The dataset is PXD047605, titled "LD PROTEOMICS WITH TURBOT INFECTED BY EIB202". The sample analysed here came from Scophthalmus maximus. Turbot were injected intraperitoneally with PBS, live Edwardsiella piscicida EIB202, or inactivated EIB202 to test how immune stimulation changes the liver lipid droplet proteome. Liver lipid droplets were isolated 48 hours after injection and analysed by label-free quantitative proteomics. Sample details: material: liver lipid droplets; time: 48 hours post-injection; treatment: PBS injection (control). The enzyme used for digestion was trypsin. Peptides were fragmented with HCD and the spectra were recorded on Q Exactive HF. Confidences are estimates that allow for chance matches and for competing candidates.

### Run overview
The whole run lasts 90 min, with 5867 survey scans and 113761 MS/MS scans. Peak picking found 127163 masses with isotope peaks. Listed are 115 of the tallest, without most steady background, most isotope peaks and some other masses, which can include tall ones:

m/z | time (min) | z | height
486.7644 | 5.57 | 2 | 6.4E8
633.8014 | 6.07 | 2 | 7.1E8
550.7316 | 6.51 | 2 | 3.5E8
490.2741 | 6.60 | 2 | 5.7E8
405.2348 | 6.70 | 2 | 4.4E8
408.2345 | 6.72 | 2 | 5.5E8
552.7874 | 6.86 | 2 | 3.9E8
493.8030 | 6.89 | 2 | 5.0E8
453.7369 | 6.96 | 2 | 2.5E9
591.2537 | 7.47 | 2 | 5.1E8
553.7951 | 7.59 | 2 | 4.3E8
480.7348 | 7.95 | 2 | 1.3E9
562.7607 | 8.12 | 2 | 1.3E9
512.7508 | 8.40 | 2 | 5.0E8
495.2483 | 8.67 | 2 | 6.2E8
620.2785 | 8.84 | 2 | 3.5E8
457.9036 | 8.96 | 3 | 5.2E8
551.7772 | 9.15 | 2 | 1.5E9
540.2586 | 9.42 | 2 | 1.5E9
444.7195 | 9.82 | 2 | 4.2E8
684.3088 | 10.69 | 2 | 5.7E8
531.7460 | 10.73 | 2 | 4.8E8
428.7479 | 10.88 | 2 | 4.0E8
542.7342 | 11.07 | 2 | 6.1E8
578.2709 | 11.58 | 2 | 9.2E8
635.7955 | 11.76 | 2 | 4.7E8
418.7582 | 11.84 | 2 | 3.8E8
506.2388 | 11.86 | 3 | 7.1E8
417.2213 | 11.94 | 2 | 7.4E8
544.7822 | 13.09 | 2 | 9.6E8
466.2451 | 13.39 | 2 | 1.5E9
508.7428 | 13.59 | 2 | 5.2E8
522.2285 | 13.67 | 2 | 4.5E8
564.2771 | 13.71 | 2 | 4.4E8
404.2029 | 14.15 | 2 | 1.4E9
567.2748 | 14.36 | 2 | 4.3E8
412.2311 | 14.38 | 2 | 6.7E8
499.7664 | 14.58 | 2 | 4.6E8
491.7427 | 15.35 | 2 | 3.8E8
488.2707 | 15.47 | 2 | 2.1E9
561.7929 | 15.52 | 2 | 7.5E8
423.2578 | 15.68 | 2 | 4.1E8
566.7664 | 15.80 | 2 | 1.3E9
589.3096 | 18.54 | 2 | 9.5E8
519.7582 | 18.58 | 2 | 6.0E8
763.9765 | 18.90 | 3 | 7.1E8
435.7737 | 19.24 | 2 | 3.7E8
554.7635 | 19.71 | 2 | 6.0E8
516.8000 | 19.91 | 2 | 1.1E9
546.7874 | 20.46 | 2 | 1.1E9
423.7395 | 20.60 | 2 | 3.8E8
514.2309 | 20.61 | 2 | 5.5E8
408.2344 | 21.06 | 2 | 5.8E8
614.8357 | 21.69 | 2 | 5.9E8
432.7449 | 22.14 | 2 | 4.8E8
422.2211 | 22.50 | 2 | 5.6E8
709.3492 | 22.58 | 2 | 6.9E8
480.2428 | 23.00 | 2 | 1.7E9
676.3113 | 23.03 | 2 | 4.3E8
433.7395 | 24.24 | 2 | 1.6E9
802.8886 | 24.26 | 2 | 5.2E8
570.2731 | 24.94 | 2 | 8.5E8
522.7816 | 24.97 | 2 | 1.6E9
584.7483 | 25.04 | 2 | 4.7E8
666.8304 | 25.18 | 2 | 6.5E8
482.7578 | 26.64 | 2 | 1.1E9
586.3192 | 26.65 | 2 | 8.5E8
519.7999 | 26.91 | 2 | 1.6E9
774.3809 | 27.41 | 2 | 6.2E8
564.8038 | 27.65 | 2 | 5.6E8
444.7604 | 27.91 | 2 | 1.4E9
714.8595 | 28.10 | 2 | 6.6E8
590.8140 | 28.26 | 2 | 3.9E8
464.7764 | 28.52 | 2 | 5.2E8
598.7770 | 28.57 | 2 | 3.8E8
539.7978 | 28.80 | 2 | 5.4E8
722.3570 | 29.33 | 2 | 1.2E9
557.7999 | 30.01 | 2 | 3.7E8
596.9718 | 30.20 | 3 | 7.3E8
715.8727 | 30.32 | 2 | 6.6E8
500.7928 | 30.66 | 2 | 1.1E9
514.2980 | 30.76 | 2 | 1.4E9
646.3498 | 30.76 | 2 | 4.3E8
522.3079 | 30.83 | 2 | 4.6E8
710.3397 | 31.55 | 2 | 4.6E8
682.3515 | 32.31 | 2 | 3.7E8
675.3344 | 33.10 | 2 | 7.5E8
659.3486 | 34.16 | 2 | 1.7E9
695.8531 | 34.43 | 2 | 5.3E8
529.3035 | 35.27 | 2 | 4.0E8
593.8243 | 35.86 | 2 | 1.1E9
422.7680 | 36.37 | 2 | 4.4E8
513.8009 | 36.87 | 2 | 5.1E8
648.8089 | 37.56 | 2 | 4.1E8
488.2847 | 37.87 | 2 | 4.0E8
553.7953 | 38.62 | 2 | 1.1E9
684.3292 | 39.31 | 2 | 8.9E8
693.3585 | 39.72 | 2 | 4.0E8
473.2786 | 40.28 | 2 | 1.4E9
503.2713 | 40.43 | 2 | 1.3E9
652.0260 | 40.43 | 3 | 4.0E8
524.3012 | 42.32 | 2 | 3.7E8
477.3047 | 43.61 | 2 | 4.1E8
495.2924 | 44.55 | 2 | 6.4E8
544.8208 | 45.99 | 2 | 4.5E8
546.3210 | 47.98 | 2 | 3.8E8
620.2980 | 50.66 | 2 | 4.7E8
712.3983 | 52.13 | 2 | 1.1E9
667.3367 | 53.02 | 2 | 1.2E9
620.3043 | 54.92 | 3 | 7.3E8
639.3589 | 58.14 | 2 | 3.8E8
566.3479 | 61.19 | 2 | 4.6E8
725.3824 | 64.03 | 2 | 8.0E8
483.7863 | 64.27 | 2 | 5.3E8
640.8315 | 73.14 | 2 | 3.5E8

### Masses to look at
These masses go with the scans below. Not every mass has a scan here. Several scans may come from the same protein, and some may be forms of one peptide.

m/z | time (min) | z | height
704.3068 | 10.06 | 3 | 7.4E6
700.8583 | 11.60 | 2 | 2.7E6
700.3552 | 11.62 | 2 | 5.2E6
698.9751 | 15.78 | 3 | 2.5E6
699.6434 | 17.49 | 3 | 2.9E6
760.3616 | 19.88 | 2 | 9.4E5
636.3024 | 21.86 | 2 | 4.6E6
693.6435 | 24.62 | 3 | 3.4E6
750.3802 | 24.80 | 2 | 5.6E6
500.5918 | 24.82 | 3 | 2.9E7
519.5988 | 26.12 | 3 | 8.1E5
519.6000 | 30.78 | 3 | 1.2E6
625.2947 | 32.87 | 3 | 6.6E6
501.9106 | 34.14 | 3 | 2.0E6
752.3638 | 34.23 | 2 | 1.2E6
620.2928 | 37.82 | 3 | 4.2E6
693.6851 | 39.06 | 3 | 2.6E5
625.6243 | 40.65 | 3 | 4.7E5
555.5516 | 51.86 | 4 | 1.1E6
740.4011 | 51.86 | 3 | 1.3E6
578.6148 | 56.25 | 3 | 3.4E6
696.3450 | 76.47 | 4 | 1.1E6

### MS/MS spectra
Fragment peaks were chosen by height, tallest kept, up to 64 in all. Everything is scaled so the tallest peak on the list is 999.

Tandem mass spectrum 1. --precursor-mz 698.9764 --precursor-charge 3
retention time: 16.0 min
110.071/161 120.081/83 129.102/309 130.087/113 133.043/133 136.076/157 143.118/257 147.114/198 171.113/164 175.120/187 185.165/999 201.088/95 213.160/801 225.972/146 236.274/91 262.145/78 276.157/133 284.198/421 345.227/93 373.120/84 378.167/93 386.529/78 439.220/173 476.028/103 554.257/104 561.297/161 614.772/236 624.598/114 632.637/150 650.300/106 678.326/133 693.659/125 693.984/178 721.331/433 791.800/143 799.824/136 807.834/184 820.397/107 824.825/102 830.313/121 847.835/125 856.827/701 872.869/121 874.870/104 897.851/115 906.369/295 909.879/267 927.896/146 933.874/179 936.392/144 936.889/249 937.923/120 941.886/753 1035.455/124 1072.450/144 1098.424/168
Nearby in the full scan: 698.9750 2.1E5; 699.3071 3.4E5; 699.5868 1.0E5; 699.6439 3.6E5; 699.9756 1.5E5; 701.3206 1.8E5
First choice: VLAVNQENEHMM(ox)EDYEK
Estimated confidence: fair
Alternatives: VLAVNQENEHM(ox)MEDYEK [speculative]
Protein: Actinin alpha 4 (SMAX5B_019938, A0A2U9B3V7)
Explained peaks for the leading candidate:
147.11	y1
276.16	y2
439.22	y3
1098.42	y8
856.83	y13 2+
906.37	y14 2+
941.89	y15 2+
213.16	b2
284.20	b3
129.10	y1-H2O
130.09	y1-NH3
847.84	y13-H2O 2+
897.85	y14-NH3 2+
185.17	a2
143.12	internal AV-CO
171.11	internal AV
110.07	imm H
136.08	imm Y

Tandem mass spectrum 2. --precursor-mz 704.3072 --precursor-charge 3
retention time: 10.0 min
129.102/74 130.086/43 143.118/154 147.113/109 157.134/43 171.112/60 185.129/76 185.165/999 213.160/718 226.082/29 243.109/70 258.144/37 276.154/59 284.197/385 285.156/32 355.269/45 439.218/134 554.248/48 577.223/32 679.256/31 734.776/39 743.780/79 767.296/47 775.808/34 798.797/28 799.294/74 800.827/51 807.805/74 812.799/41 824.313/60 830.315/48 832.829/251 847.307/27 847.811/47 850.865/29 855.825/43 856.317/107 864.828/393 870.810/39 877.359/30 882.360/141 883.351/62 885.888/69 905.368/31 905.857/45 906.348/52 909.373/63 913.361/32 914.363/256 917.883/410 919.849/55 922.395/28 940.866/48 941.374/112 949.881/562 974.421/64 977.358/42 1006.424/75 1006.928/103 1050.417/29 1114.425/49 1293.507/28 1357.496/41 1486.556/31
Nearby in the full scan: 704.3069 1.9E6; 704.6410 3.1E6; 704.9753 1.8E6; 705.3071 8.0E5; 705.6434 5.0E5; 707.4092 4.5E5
First choice: VLAVNQENEHM(ox)M(ox)EDYEK
Estimated confidence: firm
Protein: Actinin alpha 4 (SMAX5B_019938, A0A2U9B3V7)
Explained peaks:
147.11	y1
276.15	y2
439.22	y3
554.25	y4
977.36	y7
1114.43	y8
1357.50	y10
679.26	y10 2+
1486.56	y11
743.78	y11 2+
807.81	y12 2+
864.83	y13 2+
914.36	y14 2+
949.88	y15 2+
1006.42	y16 2+
213.16	b2
284.20	b3
129.10	y1-H2O
130.09	y1-NH3
258.14	y2-H2O
913.36	y7-CH4SO
1050.42	y8-CH4SO
1293.51	y10-CH4SO
734.78	y11-H2O 2+
775.81	y12-CH4SO 2+
798.80	y12-H2O 2+
799.29	y12-NH3 2+
832.83	y13-CH4SO 2+
855.83	y13-H2O 2+
856.32	y13-NH3 2+
882.36	y14-CH4SO 2+
905.86	y14-NH3 2+
917.88	y15-CH4SO 2+
941.37	y15-NH3 2+
974.42	y16-CH4SO 2+
909.37	b15-H2O 2+
185.17	a2
143.12	internal AV-CO
157.13	internal LA-CO
171.11	internal AV
185.13	internal LA
243.11	internal NQ
285.16	internal AVN
1006.93	y16 2+ M+1

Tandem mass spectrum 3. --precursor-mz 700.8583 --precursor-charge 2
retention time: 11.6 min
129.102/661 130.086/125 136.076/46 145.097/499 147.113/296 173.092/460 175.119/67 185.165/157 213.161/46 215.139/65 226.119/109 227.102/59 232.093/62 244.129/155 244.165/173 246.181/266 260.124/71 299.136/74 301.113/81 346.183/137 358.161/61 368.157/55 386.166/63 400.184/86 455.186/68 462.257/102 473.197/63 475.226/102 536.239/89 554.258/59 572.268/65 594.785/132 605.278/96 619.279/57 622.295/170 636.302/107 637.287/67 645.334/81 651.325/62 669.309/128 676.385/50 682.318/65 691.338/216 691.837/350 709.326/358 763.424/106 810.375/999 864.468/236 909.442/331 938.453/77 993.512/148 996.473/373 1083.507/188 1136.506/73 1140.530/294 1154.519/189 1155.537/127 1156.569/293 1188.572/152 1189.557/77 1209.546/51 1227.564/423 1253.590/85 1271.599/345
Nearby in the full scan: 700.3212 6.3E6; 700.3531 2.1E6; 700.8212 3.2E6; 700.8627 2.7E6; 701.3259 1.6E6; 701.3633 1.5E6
First choice: KDYETSTLSEVK selected as M+1
Estimated confidence: good
Protein: Actinin alpha 4 (SMAX5B_019938, A0A2U9B3V7)
Explained peaks:
147.11	y1
246.18	y2
462.26	y4
676.39	y6
763.42	y7
864.47	y8
993.51	y9
1156.57	y10
1271.60	y11
636.30	y11 2+
244.13	b2
536.24	b4
637.29	b5
938.45	b8
1154.52	b10
1253.59	b11
129.10	y1-H2O
130.09	y1-NH3
226.12	b2-H2O
227.10	b2-NH3
619.28	b5-H2O
1136.51	b10-H2O
691.34	precursor-H2O 2+
691.84	precursor-NH3 2+
136.08	imm Y

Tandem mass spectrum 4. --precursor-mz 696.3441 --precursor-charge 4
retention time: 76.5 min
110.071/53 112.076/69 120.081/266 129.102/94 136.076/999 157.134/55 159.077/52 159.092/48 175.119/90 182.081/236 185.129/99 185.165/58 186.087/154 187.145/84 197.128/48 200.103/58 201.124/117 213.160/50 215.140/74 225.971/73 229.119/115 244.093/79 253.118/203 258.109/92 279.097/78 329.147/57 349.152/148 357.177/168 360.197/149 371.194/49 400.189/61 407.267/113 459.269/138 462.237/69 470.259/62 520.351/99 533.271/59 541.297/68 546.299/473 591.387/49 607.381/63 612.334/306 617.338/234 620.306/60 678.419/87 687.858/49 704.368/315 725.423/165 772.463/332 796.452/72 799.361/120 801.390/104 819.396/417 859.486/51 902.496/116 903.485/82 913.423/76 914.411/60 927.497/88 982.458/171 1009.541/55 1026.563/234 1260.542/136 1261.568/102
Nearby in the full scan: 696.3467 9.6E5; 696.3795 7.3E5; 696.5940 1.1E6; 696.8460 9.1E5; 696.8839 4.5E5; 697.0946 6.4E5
First choice: VEQIAAIAQELNELDYYDSASVNAR
Estimated confidence: firm
Protein: Actinin alpha 4 (SMAX5B_019938, A0A2U9B3V7)
Explained peaks:
175.12	y1
360.20	y3
459.27	y4
546.30	y5
617.34	y6
704.37	y7
819.40	y8
982.46	y9
1260.54	y11
229.12	b2
357.18	b3
470.26	b4
541.30	b5
612.33	b6
725.42	b7
796.45	b8
801.39	y8-H2O
201.12	a2
157.13	internal IA-CO
159.08	internal SA
185.13	internal IA
186.09	internal NA
200.10	internal AQ
244.09	internal NE
258.11	internal EQ
279.10	internal DY
329.15	internal AQE
371.19	internal EQI
136.08	imm Y

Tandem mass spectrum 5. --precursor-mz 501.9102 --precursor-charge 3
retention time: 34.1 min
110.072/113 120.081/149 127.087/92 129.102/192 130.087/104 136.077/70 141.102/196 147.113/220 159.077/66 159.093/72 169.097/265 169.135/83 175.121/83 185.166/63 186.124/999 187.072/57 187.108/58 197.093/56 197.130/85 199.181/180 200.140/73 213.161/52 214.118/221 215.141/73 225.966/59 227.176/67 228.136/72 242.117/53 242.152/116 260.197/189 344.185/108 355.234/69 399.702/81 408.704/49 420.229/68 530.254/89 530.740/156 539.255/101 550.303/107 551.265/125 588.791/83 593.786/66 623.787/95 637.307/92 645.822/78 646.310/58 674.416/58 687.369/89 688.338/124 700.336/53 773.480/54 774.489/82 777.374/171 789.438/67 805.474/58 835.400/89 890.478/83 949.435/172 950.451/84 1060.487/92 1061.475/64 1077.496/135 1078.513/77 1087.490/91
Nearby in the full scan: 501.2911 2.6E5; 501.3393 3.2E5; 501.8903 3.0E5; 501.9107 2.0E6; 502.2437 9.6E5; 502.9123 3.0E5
First choice: NVNVQNFHMSWK
Estimated confidence: firm
Protein: Actinin alpha 4 (SMAX5B_019938, A0A2U9B3V7)
Explained peaks:
147.11	y1
420.23	y3
551.27	y4
835.40	y6
949.44	y7
1077.50	y8
539.26	y8 2+
588.79	y9 2+
214.12	b2
129.10	y1-H2O
130.09	y1-NH3
1060.49	y8-NH3
530.25	y8-H2O 2+
530.74	y8-NH3 2+
197.09	b2-NH3
186.12	a2
200.14	internal VQ-CO
228.14	internal VQ
110.07	imm H
120.08	imm F
159.09	imm W

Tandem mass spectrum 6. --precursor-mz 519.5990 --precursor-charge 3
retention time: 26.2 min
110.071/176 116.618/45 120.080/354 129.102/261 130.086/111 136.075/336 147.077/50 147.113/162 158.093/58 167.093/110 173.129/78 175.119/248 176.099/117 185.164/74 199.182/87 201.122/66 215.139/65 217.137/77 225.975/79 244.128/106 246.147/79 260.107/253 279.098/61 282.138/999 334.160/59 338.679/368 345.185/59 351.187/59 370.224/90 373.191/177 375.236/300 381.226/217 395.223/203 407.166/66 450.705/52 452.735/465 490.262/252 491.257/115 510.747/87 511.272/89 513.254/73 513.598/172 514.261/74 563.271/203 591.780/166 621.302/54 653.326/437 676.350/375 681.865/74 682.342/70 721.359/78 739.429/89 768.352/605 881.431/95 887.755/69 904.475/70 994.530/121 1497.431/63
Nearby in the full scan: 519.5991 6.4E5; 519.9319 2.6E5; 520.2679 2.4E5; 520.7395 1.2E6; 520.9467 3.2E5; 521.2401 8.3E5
First choice: (cam)-HRPDLIDYDSLR
Estimated confidence: fair
Alternatives: H(cam)RPDLIDYDSLR [speculative]
Protein: Actinin alpha 4 (SMAX5B_019938, A0A2U9B3V7)
Explained peaks for the leading candidate:
175.12	y1
375.24	y3
490.26	y4
653.33	y5
768.35	y6
881.43	y7
994.53	y8
681.87	y11 2+
351.19	b2
176.10	b2 2+
563.27	b4
282.14	b4 2+
676.35	b5
338.68	b5 2+
395.22	b6 2+
904.48	b7
452.74	b7 2+
591.78	b9 2+
158.09	y1-NH3
334.16	b2-NH3
167.09	a1
513.60	precursor-H2O 3+
173.13	internal SL-CO
201.12	internal SL
279.10	internal DY
110.07	imm H
136.08	imm Y

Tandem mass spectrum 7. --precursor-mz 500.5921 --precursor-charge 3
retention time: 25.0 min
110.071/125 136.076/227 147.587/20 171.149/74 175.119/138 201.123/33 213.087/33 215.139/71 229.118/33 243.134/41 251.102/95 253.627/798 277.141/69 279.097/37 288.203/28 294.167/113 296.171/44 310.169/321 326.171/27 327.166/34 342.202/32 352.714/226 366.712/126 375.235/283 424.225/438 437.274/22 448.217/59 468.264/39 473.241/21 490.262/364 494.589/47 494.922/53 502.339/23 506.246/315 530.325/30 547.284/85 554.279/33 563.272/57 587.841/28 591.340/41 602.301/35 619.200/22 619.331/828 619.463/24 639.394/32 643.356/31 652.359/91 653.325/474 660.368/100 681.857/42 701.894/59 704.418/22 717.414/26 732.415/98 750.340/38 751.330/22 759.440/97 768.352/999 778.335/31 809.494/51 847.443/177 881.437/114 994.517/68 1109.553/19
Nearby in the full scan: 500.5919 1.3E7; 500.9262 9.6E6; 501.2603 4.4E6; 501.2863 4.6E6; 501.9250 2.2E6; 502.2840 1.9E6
First choice: HRPDLIDYDSLR
Estimated confidence: firm
Protein: Actinin alpha 4 (SMAX5B_019938, A0A2U9B3V7)
Explained peaks:
175.12	y1
288.20	y2
375.24	y3
490.26	y4
653.33	y5
327.17	y5 2+
768.35	y6
881.44	y7
994.52	y8
1109.55	y9
681.86	y11 2+
294.17	b2
147.59	b2 2+
506.25	b4
253.63	b4 2+
619.33	b5
310.17	b5 2+
732.42	b6
366.71	b6 2+
847.44	b7
424.23	b7 2+
563.27	b9 2+
473.24	y4-NH3
750.34	y6-H2O
751.33	y6-NH3
277.14	b2-NH3
602.30	b5-NH3
591.34	a5
704.42	a6
494.59	precursor-H2O 3+
201.12	internal SL
213.09	internal PD
229.12	internal DL
251.10	internal DY-CO
279.10	internal DY
326.17	internal PDL
554.28	internal PDLID
110.07	imm H
136.08	imm Y
494.92	precursor-H2O 3+ M+1
Probable second peptide in the scan: EIVLVEGSR/2 at m/z 501.28, with b2 243.13, b3 342.20, y4 448.22, y5 547.28, y6 660.37, y7 759.44

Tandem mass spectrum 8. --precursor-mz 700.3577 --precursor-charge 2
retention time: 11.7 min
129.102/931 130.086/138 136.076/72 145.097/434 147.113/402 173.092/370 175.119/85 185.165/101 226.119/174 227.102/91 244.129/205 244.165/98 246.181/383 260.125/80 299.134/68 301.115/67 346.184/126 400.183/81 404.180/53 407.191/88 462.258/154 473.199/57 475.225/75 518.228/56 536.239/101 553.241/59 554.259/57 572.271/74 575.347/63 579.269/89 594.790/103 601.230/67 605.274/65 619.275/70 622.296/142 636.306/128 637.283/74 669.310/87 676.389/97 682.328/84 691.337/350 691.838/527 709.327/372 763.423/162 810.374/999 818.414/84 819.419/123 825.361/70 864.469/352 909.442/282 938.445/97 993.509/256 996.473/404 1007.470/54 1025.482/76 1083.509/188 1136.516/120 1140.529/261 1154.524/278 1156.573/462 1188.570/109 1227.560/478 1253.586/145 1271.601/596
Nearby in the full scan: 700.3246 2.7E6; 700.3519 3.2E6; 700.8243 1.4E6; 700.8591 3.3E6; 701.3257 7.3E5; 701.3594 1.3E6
First choice: KDYETSTLSEVK
Estimated confidence: good
Protein: Actinin alpha 4 (SMAX5B_019938, A0A2U9B3V7)
Explained peaks:
147.11	y1
246.18	y2
462.26	y4
575.35	y5
676.39	y6
763.42	y7
864.47	y8
993.51	y9
1156.57	y10
1271.60	y11
636.31	y11 2+
244.13	b2
407.19	b3
536.24	b4
637.28	b5
825.36	b7
938.45	b8
1025.48	b9
1154.52	b10
1253.59	b11
129.10	y1-H2O
130.09	y1-NH3
226.12	b2-H2O
227.10	b2-NH3
518.23	b4-H2O
619.28	b5-H2O
404.18	b7-H2O 2+
1007.47	b9-H2O
1136.52	b10-H2O
691.34	precursor-H2O 2+
691.84	precursor-NH3 2+
136.08	imm Y
Probable second peptide in the scan: TASGSSVTSFEGNR/2 at m/z 700.32, with b2 173.09, y1 175.12, b3 260.13, y3 346.18, y4 475.23, y5 622.30, y6 709.33, y7 810.37, y8 909.44, y9 996.47, y10 1083.51, y11 1140.53, y12 1227.56

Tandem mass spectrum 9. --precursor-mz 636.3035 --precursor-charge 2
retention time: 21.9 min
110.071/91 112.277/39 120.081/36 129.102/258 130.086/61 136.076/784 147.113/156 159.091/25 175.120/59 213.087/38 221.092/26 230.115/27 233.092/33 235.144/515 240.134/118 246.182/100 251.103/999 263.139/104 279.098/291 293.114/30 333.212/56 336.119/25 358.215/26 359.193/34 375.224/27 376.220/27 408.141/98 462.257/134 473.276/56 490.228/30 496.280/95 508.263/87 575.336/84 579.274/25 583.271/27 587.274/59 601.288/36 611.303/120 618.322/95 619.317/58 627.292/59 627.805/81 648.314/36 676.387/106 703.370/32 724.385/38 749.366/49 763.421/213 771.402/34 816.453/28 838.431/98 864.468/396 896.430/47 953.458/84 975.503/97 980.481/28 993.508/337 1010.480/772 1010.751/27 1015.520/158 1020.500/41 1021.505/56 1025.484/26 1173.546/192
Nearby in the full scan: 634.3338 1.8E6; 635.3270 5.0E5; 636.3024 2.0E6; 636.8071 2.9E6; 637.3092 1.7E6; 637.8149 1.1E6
Relative to scan 8, this peptide measures about 128.11 Da lighter. Shared peaks include that scan's y1, y2, y4, y5, y6, y7, y8 and y9. Moved by the same mass: scan 8's b4 to 408.14 (b3 here).
First choice: DYETSTLSEVK
Estimated confidence: firm
Protein: Actinin alpha 4 (SMAX5B_019938, A0A2U9B3V7)
Explained peaks:
147.11	y1
246.18	y2
375.22	y3
462.26	y4
575.34	y5
676.39	y6
763.42	y7
864.47	y8
993.51	y9
279.10	b2
408.14	b3
129.10	y1-H2O
130.09	y1-NH3
975.50	y9-H2O
251.10	a2
293.11	internal YE
136.08	imm Y
Probable second peptide in the scan: VYGDNIDYSVK/2 at m/z 636.81, with b2 263.14, y3 333.21, y4 496.28, y5 611.30, y6 724.39, y7 838.43, y8 953.46, y9 1010.48, y10 1173.55

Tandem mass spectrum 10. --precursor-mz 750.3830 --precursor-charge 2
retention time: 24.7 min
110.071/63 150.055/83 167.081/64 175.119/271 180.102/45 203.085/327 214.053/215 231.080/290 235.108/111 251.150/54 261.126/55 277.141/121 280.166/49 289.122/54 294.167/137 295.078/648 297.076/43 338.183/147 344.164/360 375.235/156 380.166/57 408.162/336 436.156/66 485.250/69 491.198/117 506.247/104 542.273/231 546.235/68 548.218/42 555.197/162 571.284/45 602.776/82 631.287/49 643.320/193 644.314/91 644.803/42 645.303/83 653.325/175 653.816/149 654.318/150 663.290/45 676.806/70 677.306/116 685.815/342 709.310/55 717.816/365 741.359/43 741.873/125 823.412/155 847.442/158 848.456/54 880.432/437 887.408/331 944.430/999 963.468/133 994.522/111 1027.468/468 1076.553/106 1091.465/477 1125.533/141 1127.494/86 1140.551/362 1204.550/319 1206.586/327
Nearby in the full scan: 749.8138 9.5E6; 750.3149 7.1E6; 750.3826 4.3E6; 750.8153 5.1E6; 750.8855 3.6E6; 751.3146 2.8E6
Same neutral mass as scan 7, in a different charge state and at about the same time. Shared peaks include scan 7's b2, b4, b7, y1, y3, y5 and y8.
First choice: HRPDLIDYDSLR
Estimated confidence: good
Protein: Actinin alpha 4 (SMAX5B_019938, A0A2U9B3V7)
Explained peaks:
175.12	y1
375.24	y3
653.33	y5
994.52	y8
294.17	b2
506.25	b4
847.44	b7
1125.53	b9
277.14	b2-NH3
654.32	b11-H2O 2+
741.87	precursor-NH3 2+
110.07	imm H

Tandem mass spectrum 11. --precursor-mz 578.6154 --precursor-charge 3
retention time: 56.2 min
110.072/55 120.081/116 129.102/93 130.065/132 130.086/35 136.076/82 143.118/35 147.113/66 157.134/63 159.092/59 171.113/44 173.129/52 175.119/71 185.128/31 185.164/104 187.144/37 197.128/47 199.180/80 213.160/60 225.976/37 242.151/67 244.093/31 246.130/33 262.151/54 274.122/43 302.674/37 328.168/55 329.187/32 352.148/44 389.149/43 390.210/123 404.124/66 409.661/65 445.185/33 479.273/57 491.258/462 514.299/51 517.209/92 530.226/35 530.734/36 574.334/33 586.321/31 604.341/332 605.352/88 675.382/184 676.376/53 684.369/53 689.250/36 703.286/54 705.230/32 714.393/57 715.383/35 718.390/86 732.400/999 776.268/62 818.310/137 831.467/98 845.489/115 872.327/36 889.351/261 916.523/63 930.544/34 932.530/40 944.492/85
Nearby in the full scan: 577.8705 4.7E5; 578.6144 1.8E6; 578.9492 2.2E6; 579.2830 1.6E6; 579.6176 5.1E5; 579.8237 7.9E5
First choice: IC(cam)DQWDALGALTQSR
Estimated confidence: firm
Protein: Actinin alpha 4 (SMAX5B_019938, A0A2U9B3V7)
Explained peaks:
175.12	y1
262.15	y2
390.21	y3
491.26	y4
246.13	y4 2+
604.34	y5
302.67	y5 2+
675.38	y6
732.40	y7
845.49	y8
916.52	y9
274.12	b2
389.15	b3
517.21	b4
703.29	b5
818.31	b6
889.35	b7
329.19	y6-H2O 2+
714.39	y7-H2O
872.33	b7-NH3
143.12	internal LG-CO
157.13	internal AL-CO
171.11	internal LG
185.13	internal AL
242.15	internal ALG
244.09	internal DQ
404.12	internal C(cam)DQ
159.09	imm W

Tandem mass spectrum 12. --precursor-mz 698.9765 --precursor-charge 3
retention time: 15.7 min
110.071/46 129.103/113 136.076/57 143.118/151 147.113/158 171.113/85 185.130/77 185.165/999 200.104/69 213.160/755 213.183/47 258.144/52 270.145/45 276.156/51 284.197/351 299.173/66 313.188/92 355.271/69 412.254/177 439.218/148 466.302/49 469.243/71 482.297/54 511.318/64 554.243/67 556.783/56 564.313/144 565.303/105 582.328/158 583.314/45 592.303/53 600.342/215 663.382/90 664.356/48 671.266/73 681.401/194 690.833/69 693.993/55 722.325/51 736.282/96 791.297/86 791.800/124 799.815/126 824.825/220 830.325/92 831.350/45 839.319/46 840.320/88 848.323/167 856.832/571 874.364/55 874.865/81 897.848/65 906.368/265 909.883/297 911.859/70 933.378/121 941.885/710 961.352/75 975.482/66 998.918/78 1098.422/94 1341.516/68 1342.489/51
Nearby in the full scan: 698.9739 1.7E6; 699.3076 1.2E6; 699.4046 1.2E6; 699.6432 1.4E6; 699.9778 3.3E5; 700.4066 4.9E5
Compared with scan 2, the neutral mass is about 15.99 Da lighter. Shared peaks include that scan's b2, b3, y1, y2, y3 and y4. Shifted by that mass, divided by the ion's charge: that scan's y8 to 1098.42, y10 to 1341.52, y10 2+ to 671.27, y12 2+ to 799.82, y13 2+ to 856.83.
First choice: VLAVNQENEHMM(ox)EDYEK
Estimated confidence: good
Protein: Actinin alpha 4 (SMAX5B_019938, A0A2U9B3V7)
Explained peaks:
147.11	y1
276.16	y2
439.22	y3
554.24	y4
830.33	y6
1098.42	y8
1341.52	y10
671.27	y10 2+
799.82	y12 2+
856.83	y13 2+
906.37	y14 2+
941.89	y15 2+
213.16	b2
284.20	b3
129.10	y1-H2O
258.14	y2-H2O
791.30	y12-NH3 2+
848.32	y13-NH3 2+
874.36	y14-CH4SO 2+
897.85	y14-NH3 2+
909.88	y15-CH4SO 2+
933.38	y15-NH3 2+
185.17	a2
143.12	internal AV-CO
171.11	internal AV
185.13	internal LA
110.07	imm H
136.08	imm Y
791.80	y12-NH3 2+ M+1
874.87	y14-CH4SO 2+ M+1

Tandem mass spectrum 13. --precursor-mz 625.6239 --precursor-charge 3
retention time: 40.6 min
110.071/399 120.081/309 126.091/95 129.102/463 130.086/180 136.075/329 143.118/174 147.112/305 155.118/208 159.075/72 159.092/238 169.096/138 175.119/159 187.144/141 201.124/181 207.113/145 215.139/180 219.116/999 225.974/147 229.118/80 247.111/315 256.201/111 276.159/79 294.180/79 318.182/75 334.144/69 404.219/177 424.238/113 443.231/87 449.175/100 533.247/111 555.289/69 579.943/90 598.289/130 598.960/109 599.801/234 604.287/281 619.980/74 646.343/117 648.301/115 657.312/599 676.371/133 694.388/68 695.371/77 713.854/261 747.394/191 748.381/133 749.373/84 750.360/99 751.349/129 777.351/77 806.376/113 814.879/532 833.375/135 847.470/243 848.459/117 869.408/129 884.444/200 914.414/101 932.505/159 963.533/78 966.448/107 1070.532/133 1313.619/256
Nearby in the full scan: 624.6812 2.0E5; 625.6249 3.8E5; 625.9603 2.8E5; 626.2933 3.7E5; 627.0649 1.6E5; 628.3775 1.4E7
First choice: M(ox)VSDIN(deam)GAWHTLEGAEK
Estimated confidence: firm
Protein: Actinin alpha 4 (SMAX5B_019938, A0A2U9B3V7)
Explained peaks:
147.11	y1
276.16	y2
404.22	y4
533.25	y5
646.34	y6
747.39	y7
884.44	y8
1070.53	y9
599.80	y11 2+
1313.62	y12
657.31	y12 2+
713.85	y13 2+
814.88	y15 2+
247.11	b2
334.14	b3
449.18	b4
129.10	y1-H2O
130.09	y1-NH3
648.30	y12-H2O 2+
806.38	y15-NH3 2+
219.12	a2
187.14	internal TL-CO
201.12	internal DI-CO
215.14	internal TL
229.12	internal DI
110.07	imm H
159.09	imm W

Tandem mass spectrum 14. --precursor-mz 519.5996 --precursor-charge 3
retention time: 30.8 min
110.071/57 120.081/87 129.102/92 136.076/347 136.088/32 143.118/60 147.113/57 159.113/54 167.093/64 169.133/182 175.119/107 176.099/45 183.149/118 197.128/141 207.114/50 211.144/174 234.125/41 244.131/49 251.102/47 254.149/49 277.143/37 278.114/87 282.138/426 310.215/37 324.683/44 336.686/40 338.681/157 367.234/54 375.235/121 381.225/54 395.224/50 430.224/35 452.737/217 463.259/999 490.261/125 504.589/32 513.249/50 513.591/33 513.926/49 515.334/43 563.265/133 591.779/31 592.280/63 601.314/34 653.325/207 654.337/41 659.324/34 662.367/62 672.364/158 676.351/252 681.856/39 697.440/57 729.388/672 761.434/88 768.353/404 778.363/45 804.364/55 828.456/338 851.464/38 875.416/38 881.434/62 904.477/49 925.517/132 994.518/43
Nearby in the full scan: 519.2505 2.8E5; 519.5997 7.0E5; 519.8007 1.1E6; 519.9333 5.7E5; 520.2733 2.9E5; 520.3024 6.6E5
First choice: (cam)-HRPDLIDYDSLR
Estimated confidence: tentative
Alternatives: H(cam)RPDLIDYDSLR [tentative]
Protein: Actinin alpha 4 (SMAX5B_019938, A0A2U9B3V7)
Explained peaks for the leading candidate:
175.12	y1
375.24	y3
490.26	y4
653.33	y5
768.35	y6
881.43	y7
994.52	y8
681.86	y11 2+
176.10	b2 2+
563.27	b4
282.14	b4 2+
676.35	b5
338.68	b5 2+
395.22	b6 2+
904.48	b7
452.74	b7 2+
591.78	b9 2+
430.22	b3-H2O
659.32	b5-NH3
167.09	a1
513.59	precursor-H2O 3+
513.93	precursor-NH3 3+
110.07	imm H
136.08	imm Y

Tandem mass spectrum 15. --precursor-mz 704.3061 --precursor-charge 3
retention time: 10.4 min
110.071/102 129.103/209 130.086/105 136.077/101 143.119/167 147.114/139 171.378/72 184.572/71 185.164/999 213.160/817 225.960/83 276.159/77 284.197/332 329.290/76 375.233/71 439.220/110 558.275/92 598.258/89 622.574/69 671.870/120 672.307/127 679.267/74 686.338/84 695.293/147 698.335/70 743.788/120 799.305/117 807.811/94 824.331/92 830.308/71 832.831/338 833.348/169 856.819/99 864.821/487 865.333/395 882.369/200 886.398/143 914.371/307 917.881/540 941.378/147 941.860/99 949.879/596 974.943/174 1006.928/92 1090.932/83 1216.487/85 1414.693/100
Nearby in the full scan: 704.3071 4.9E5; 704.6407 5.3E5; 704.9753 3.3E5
The same precursor as scan 2 and at about the same time. Shared peaks include that scan's y2, y3, y10 2+, y11 2+, y12 2+, y13 2+, y14 2+ and y15 2+.
First choice: VLAVNQENEHM(ox)M(ox)EDYEK
Estimated confidence: firm
Protein: Actinin alpha 4 (SMAX5B_019938, A0A2U9B3V7)
Explained peaks:
147.11	y1
276.16	y2
439.22	y3
830.31	y6
679.27	y10 2+
743.79	y11 2+
807.81	y12 2+
864.82	y13 2+
914.37	y14 2+
949.88	y15 2+
213.16	b2
284.20	b3
129.10	y1-H2O
130.09	y1-NH3
799.31	y12-NH3 2+
832.83	y13-CH4SO 2+
882.37	y14-CH4SO 2+
917.88	y15-CH4SO 2+
941.38	y15-NH3 2+
185.16	a2
110.07	imm H
136.08	imm Y

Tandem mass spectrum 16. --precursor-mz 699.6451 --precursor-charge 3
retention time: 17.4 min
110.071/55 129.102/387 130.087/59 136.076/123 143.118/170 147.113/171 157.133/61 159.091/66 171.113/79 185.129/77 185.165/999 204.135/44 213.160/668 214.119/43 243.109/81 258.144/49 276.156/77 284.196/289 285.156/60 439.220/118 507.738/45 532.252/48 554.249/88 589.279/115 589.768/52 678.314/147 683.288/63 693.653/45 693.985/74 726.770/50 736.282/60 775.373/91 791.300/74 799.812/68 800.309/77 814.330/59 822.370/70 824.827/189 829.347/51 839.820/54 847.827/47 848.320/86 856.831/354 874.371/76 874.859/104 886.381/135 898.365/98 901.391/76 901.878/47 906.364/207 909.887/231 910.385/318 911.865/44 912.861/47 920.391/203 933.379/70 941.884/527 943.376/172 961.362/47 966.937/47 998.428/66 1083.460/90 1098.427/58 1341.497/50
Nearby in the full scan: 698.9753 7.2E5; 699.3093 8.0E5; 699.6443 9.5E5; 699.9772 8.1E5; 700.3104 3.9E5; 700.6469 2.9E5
First choice: VLAVNQENEHM(ox)MEDYEK selected as M+2
Estimated confidence: good
Alternatives: VLAVNQENEHMM(ox)EDYEK selected as M+2 [speculative]
Protein: Actinin alpha 4 (SMAX5B_019938, A0A2U9B3V7)
Explained peaks for the leading candidate:
147.11	y1
276.16	y2
439.22	y3
554.25	y4
683.29	y5
814.33	y6
961.36	y7
1098.43	y8
1341.50	y10
799.81	y12 2+
856.83	y13 2+
906.36	y14 2+
941.88	y15 2+
998.43	y16 2+
213.16	b2
284.20	b3
910.39	b15 2+
129.10	y1-H2O
130.09	y1-NH3
258.14	y2-H2O
726.77	y11-H2O 2+
791.30	y12-NH3 2+
824.83	y13-CH4SO 2+
847.83	y13-H2O 2+
848.32	y13-NH3 2+
874.37	y14-CH4SO 2+
909.89	y15-CH4SO 2+
901.88	b15-NH3 2+
185.17	a2
143.12	internal AV-CO
157.13	internal LA-CO
171.11	internal AV
185.13	internal LA
214.12	internal VN
243.11	internal NQ
285.16	internal AVN
110.07	imm H
136.08	imm Y
800.31	y12 2+ M+1

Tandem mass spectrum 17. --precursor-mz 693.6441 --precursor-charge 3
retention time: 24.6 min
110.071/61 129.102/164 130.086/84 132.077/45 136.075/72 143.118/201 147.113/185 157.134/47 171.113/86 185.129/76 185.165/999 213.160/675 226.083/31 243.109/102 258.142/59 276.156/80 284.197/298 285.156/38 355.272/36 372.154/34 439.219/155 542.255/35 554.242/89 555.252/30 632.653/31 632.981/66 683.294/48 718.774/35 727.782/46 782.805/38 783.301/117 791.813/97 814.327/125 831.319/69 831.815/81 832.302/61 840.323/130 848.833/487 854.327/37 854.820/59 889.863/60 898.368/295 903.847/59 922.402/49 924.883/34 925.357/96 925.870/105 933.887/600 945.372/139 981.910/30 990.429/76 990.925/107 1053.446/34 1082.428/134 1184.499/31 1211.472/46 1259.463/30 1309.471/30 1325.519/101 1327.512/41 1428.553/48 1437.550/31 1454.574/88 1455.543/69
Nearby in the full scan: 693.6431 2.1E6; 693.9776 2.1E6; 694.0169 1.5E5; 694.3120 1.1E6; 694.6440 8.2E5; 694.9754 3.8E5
Compared with scan 12, this peptide measures about 16.00 Da lighter. The peaks in common include that scan's b2, b3, y1, y2, y3 and y4. Shifted by that mass, divided by the ion's charge: scan 12's y6 to 814.33, y8 to 1082.43, y10 to 1325.52, y12 2+ to 791.81, y13 2+ to 848.83.
First choice: VLAVNQENEHMMEDYEK
Estimated confidence: firm
Protein: Actinin alpha 4 (SMAX5B_019938, A0A2U9B3V7)
Explained peaks:
147.11	y1
276.16	y2
439.22	y3
554.24	y4
683.29	y5
814.33	y6
945.37	y7
1082.43	y8
1211.47	y9
1325.52	y10
727.78	y11 2+
791.81	y12 2+
848.83	y13 2+
898.37	y14 2+
933.89	y15 2+
990.43	y16 2+
213.16	b2
284.20	b3
129.10	y1-H2O
130.09	y1-NH3
258.14	y2-H2O
718.77	y11-H2O 2+
782.81	y12-H2O 2+
783.30	y12-NH3 2+
840.32	y13-NH3 2+
924.88	y15-H2O 2+
981.91	y16-NH3 2+
185.17	a2
143.12	internal AV-CO
157.13	internal LA-CO
171.11	internal AV
185.13	internal LA
243.11	internal NQ
285.16	internal AVN
372.15	internal NQE
110.07	imm H
136.08	imm Y
990.93	y16 2+ M+1

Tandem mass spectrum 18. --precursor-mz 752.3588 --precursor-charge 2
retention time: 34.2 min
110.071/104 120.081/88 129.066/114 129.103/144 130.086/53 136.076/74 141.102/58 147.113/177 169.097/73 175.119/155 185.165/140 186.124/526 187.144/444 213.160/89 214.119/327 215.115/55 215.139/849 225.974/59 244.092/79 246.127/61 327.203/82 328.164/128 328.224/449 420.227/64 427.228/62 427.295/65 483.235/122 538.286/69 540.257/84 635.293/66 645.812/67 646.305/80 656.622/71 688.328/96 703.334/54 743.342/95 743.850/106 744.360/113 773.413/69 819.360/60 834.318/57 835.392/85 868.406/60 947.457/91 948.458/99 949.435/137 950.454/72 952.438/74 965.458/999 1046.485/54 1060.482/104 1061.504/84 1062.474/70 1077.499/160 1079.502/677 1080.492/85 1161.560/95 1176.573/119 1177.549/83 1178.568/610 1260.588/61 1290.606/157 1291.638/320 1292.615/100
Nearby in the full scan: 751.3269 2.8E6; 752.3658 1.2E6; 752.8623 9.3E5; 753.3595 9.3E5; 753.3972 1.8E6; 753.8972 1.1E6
The same neutral mass as scan 5, in a different charge state and at about the same time. Shared peaks include that scan's b2, y1, y3, y6, y7 and y8.
First choice: NVNVQNFHMSWK
Estimated confidence: firm
Protein: Actinin alpha 4 (SMAX5B_019938, A0A2U9B3V7)
Explained peaks:
147.11	y1
420.23	y3
688.33	y5
835.39	y6
949.44	y7
1077.50	y8
1176.57	y9
1290.61	y10
645.81	y10 2+
214.12	b2
328.16	b3
427.23	b4
129.10	y1-H2O
130.09	y1-NH3
1060.48	y8-NH3
186.12	a2
743.34	precursor-H2O 2+
743.85	precursor-NH3 2+
110.07	imm H
120.08	imm F

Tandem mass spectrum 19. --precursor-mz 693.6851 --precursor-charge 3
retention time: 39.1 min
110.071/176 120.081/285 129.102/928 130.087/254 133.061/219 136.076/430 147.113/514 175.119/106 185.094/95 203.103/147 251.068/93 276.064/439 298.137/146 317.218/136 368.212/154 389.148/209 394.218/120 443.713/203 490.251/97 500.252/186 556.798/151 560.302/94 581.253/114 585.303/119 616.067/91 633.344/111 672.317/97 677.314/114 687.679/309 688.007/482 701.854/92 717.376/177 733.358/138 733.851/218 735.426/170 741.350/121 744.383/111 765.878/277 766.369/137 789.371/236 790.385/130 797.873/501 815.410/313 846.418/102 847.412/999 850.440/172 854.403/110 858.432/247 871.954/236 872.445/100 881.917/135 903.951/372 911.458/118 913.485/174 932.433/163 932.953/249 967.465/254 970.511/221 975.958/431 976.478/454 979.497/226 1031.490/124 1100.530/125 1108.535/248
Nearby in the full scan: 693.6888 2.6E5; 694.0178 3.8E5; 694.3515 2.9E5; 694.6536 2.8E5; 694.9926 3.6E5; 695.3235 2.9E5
First choice: KSGTQIENIEEDFRDGLK
Estimated confidence: firm
Protein: Actinin alpha 4 (SMAX5B_019938, A0A2U9B3V7)
Explained peaks:
147.11	y1
317.22	y3
735.43	y6
368.21	y6 2+
850.44	y7
979.50	y8
490.25	y8 2+
1108.54	y9
903.95	y15 2+
975.96	y17 2+
744.38	b7
858.43	b8
881.92	b15 2+
129.10	y1-H2O
130.09	y1-NH3
967.47	y17-NH3 2+
815.41	b14-H2O 2+
687.68	precursor-H2O 3+
688.01	precursor-NH3 3+
120.08	imm F

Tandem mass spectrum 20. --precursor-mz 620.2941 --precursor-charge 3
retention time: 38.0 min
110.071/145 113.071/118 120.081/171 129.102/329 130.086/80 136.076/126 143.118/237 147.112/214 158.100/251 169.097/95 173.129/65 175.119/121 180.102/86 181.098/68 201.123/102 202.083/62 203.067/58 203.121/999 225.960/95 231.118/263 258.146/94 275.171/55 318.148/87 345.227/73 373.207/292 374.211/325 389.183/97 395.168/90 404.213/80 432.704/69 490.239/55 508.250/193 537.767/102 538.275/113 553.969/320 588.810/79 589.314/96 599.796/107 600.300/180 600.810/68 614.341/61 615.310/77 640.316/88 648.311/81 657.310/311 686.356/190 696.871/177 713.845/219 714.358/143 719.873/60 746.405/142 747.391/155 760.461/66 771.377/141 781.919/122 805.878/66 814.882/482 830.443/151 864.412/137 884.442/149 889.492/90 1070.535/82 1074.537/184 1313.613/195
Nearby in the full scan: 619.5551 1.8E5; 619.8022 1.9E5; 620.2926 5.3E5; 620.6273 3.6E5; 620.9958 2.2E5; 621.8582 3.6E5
Compared with scan 13, this peptide measures about 15.99 Da lighter. Shared peaks include scan 13's y7, y8, y9, y11 2+, y12, y12 2+, y13 2+ and y15 2+. Shifted by that mass: scan 13's b2 to 231.12, b3 to 318.15.
First choice: MVSDIN(deam)GAWHTLEGAEK
Estimated confidence: firm
Protein: Actinin alpha 4 (SMAX5B_019938, A0A2U9B3V7)
Explained peaks:
147.11	y1
404.21	y4
747.39	y7
884.44	y8
1070.54	y9
599.80	y11 2+
1313.61	y12
657.31	y12 2+
713.85	y13 2+
771.38	y14 2+
814.88	y15 2+
864.41	y16 2+
231.12	b2
318.15	b3
129.10	y1-H2O
130.09	y1-NH3
258.15	y2-H2O
648.31	y12-H2O 2+
805.88	y15-H2O 2+
203.12	a2
203.07	internal SD
538.28	internal WHTL
110.07	imm H

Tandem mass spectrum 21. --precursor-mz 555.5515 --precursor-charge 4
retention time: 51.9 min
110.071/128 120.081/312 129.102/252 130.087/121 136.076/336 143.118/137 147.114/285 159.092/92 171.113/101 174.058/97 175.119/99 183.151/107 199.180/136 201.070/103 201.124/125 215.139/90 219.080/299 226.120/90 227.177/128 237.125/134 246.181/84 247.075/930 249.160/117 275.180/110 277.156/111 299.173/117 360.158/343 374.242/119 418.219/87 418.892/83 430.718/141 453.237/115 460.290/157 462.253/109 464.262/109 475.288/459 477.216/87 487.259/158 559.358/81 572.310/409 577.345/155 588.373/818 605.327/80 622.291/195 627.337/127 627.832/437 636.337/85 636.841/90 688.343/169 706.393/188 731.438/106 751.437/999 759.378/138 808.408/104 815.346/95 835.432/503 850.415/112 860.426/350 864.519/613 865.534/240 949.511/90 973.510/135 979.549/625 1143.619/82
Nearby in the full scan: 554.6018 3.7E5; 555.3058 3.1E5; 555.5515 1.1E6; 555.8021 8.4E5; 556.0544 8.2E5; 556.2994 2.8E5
First choice: IVHNIEEIQGLITAHEQFK
Estimated confidence: firm
Protein: Actinin alpha 4 (SMAX5B_019938, A0A2U9B3V7)
Explained peaks:
147.11	y1
688.34	y5
759.38	y6
860.43	y7
430.72	y7 2+
973.51	y8
487.26	y8 2+
1143.62	y10
572.31	y10 2+
636.34	y11 2+
462.25	y12 3+
464.26	b4
577.35	b5
706.39	b6
835.43	b7
418.22	b7 2+
129.10	y1-H2O
130.09	y1-NH3
277.16	y2-NH3
627.34	y11-H2O 2+
627.83	y11-NH3 2+
299.17	internal IQG
110.07	imm H
120.08	imm F
636.84	y11 2+ M+1

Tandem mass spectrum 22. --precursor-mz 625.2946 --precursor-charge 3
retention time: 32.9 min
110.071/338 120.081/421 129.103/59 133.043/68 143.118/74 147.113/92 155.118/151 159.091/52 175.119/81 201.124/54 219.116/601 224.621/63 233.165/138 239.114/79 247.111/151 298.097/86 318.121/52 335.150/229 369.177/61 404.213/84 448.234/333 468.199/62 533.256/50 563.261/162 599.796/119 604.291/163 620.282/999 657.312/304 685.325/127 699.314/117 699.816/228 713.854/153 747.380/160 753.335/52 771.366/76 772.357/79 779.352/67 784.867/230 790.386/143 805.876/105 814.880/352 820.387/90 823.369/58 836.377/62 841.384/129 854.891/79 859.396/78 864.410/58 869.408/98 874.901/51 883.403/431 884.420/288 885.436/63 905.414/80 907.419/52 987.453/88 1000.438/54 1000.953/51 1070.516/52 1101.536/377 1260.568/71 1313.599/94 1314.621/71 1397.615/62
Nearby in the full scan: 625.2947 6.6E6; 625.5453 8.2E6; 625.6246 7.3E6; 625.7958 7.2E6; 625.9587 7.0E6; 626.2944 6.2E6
Compared with scan 13, the neutral mass is about 0.99 Da lighter. Recurring here: that scan's b2, y1, y4, y5, y7, y9 and y11 2+.
First choice: M(ox)VSDINGAWHTLEGAEK
Estimated confidence: good
Protein: Actinin alpha 4 (SMAX5B_019938, A0A2U9B3V7)
Explained peaks:
147.11	y1
404.21	y4
533.26	y5
747.38	y7
1070.52	y9
599.80	y11 2+
247.11	b2
129.10	y1-H2O
805.88	y15-NH3 2+
219.12	a2
110.07	imm H
159.09	imm W

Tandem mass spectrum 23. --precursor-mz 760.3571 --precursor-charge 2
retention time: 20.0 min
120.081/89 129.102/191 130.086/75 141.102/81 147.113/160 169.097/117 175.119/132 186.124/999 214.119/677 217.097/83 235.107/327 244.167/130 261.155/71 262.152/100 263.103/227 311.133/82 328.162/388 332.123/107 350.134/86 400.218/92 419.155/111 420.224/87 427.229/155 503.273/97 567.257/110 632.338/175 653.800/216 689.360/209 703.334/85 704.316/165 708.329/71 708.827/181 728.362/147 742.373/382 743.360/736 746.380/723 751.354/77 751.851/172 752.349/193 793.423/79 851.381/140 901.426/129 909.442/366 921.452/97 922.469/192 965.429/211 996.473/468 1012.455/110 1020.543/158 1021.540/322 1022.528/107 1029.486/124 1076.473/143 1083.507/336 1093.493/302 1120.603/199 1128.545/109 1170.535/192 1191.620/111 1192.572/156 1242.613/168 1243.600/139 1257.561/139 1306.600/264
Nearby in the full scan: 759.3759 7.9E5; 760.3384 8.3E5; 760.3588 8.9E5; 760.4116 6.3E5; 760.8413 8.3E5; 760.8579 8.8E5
Against scan 5, this peptide measures about 15.99 Da heavier. Recurring here: that scan's b2, y1 and y3. Moved by the same mass: scan 5's y4 to 567.26, y6 to 851.38, y7 to 965.43, y8 to 1093.49.
First choice: NVNVQNFHM(ox)SWK
Estimated confidence: firm
Protein: Actinin alpha 4 (SMAX5B_019938, A0A2U9B3V7)
Explained peaks:
147.11	y1
420.22	y3
567.26	y4
704.32	y5
851.38	y6
965.43	y7
1093.49	y8
1306.60	y10
653.80	y10 2+
703.33	y11 2+
214.12	b2
328.16	b3
427.23	b4
129.10	y1-H2O
130.09	y1-NH3
901.43	y7-CH4SO
1029.49	y8-CH4SO
1076.47	y8-NH3
311.13	b3-NH3
186.12	a2
728.36	precursor-CH4SO 2+
751.35	precursor-H2O 2+
751.85	precursor-NH3 2+
120.08	imm F
752.35	precursor-NH3 2+ M+1

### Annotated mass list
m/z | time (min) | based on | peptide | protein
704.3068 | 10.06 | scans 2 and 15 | VLAVNQENEHM(ox)M(ox)EDYEK | Actinin alpha 4 (A0A2U9B3V7)
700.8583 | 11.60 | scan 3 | KDYETSTLSEVK selected as M+1 | Actinin alpha 4 (A0A2U9B3V7)
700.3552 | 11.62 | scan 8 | KDYETSTLSEVK | Actinin alpha 4 (A0A2U9B3V7)
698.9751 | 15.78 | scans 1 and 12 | VLAVNQENEHMM(ox)EDYEK | Actinin alpha 4 (A0A2U9B3V7)
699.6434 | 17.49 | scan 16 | VLAVNQENEHM(ox)MEDYEK selected as M+2 (site uncertain) | Actinin alpha 4 (A0A2U9B3V7)
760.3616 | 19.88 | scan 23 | NVNVQNFHM(ox)SWK | Actinin alpha 4 (A0A2U9B3V7)
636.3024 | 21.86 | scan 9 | DYETSTLSEVK | Actinin alpha 4 (A0A2U9B3V7)
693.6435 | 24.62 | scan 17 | VLAVNQENEHMMEDYEK | Actinin alpha 4 (A0A2U9B3V7)
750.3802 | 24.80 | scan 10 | HRPDLIDYDSLR | Actinin alpha 4 (A0A2U9B3V7)
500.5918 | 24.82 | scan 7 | HRPDLIDYDSLR | Actinin alpha 4 (A0A2U9B3V7)
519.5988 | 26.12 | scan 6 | (cam)-HRPDLIDYDSLR (site uncertain) | Actinin alpha 4 (A0A2U9B3V7)
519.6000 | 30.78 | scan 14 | (cam)-HRPDLIDYDSLR (site uncertain) | Actinin alpha 4 (A0A2U9B3V7)
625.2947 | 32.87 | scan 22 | M(ox)VSDINGAWHTLEGAEK | Actinin alpha 4 (A0A2U9B3V7)
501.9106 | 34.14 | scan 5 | NVNVQNFHMSWK | Actinin alpha 4 (A0A2U9B3V7)
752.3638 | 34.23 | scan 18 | NVNVQNFHMSWK | Actinin alpha 4 (A0A2U9B3V7)
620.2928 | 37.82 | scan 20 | MVSDIN(deam)GAWHTLEGAEK | Actinin alpha 4 (A0A2U9B3V7)
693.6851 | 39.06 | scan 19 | KSGTQIENIEEDFRDGLK | Actinin alpha 4 (A0A2U9B3V7)
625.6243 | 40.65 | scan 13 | M(ox)VSDIN(deam)GAWHTLEGAEK | Actinin alpha 4 (A0A2U9B3V7)
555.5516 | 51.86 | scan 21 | IVHNIEEIQGLITAHEQFK | Actinin alpha 4 (A0A2U9B3V7)
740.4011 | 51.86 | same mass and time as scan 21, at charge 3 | IVHNIEEIQGLITAHEQFK | Actinin alpha 4 (A0A2U9B3V7)
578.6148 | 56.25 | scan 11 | IC(cam)DQWDALGALTQSR | Actinin alpha 4 (A0A2U9B3V7)
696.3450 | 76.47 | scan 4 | VEQIAAIAQELNELDYYDSASVNAR | Actinin alpha 4 (A0A2U9B3V7)

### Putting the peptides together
- Scans 1, 2, 3, 4, 5, 6, 7, 8, 9, 10, 11, 12, 13, 14, 15, 16, 17, 18, 19, 20, 21, 22 and 23: 10 peptides of Actinin alpha 4 (SMAX5B_019938, A0A2U9B3V7). These scans cover residues 54-71, 170-181, 193-204, 272-288, 367-383, 427-438, 458-482, 486-500 and 544-562 of its 899 residues.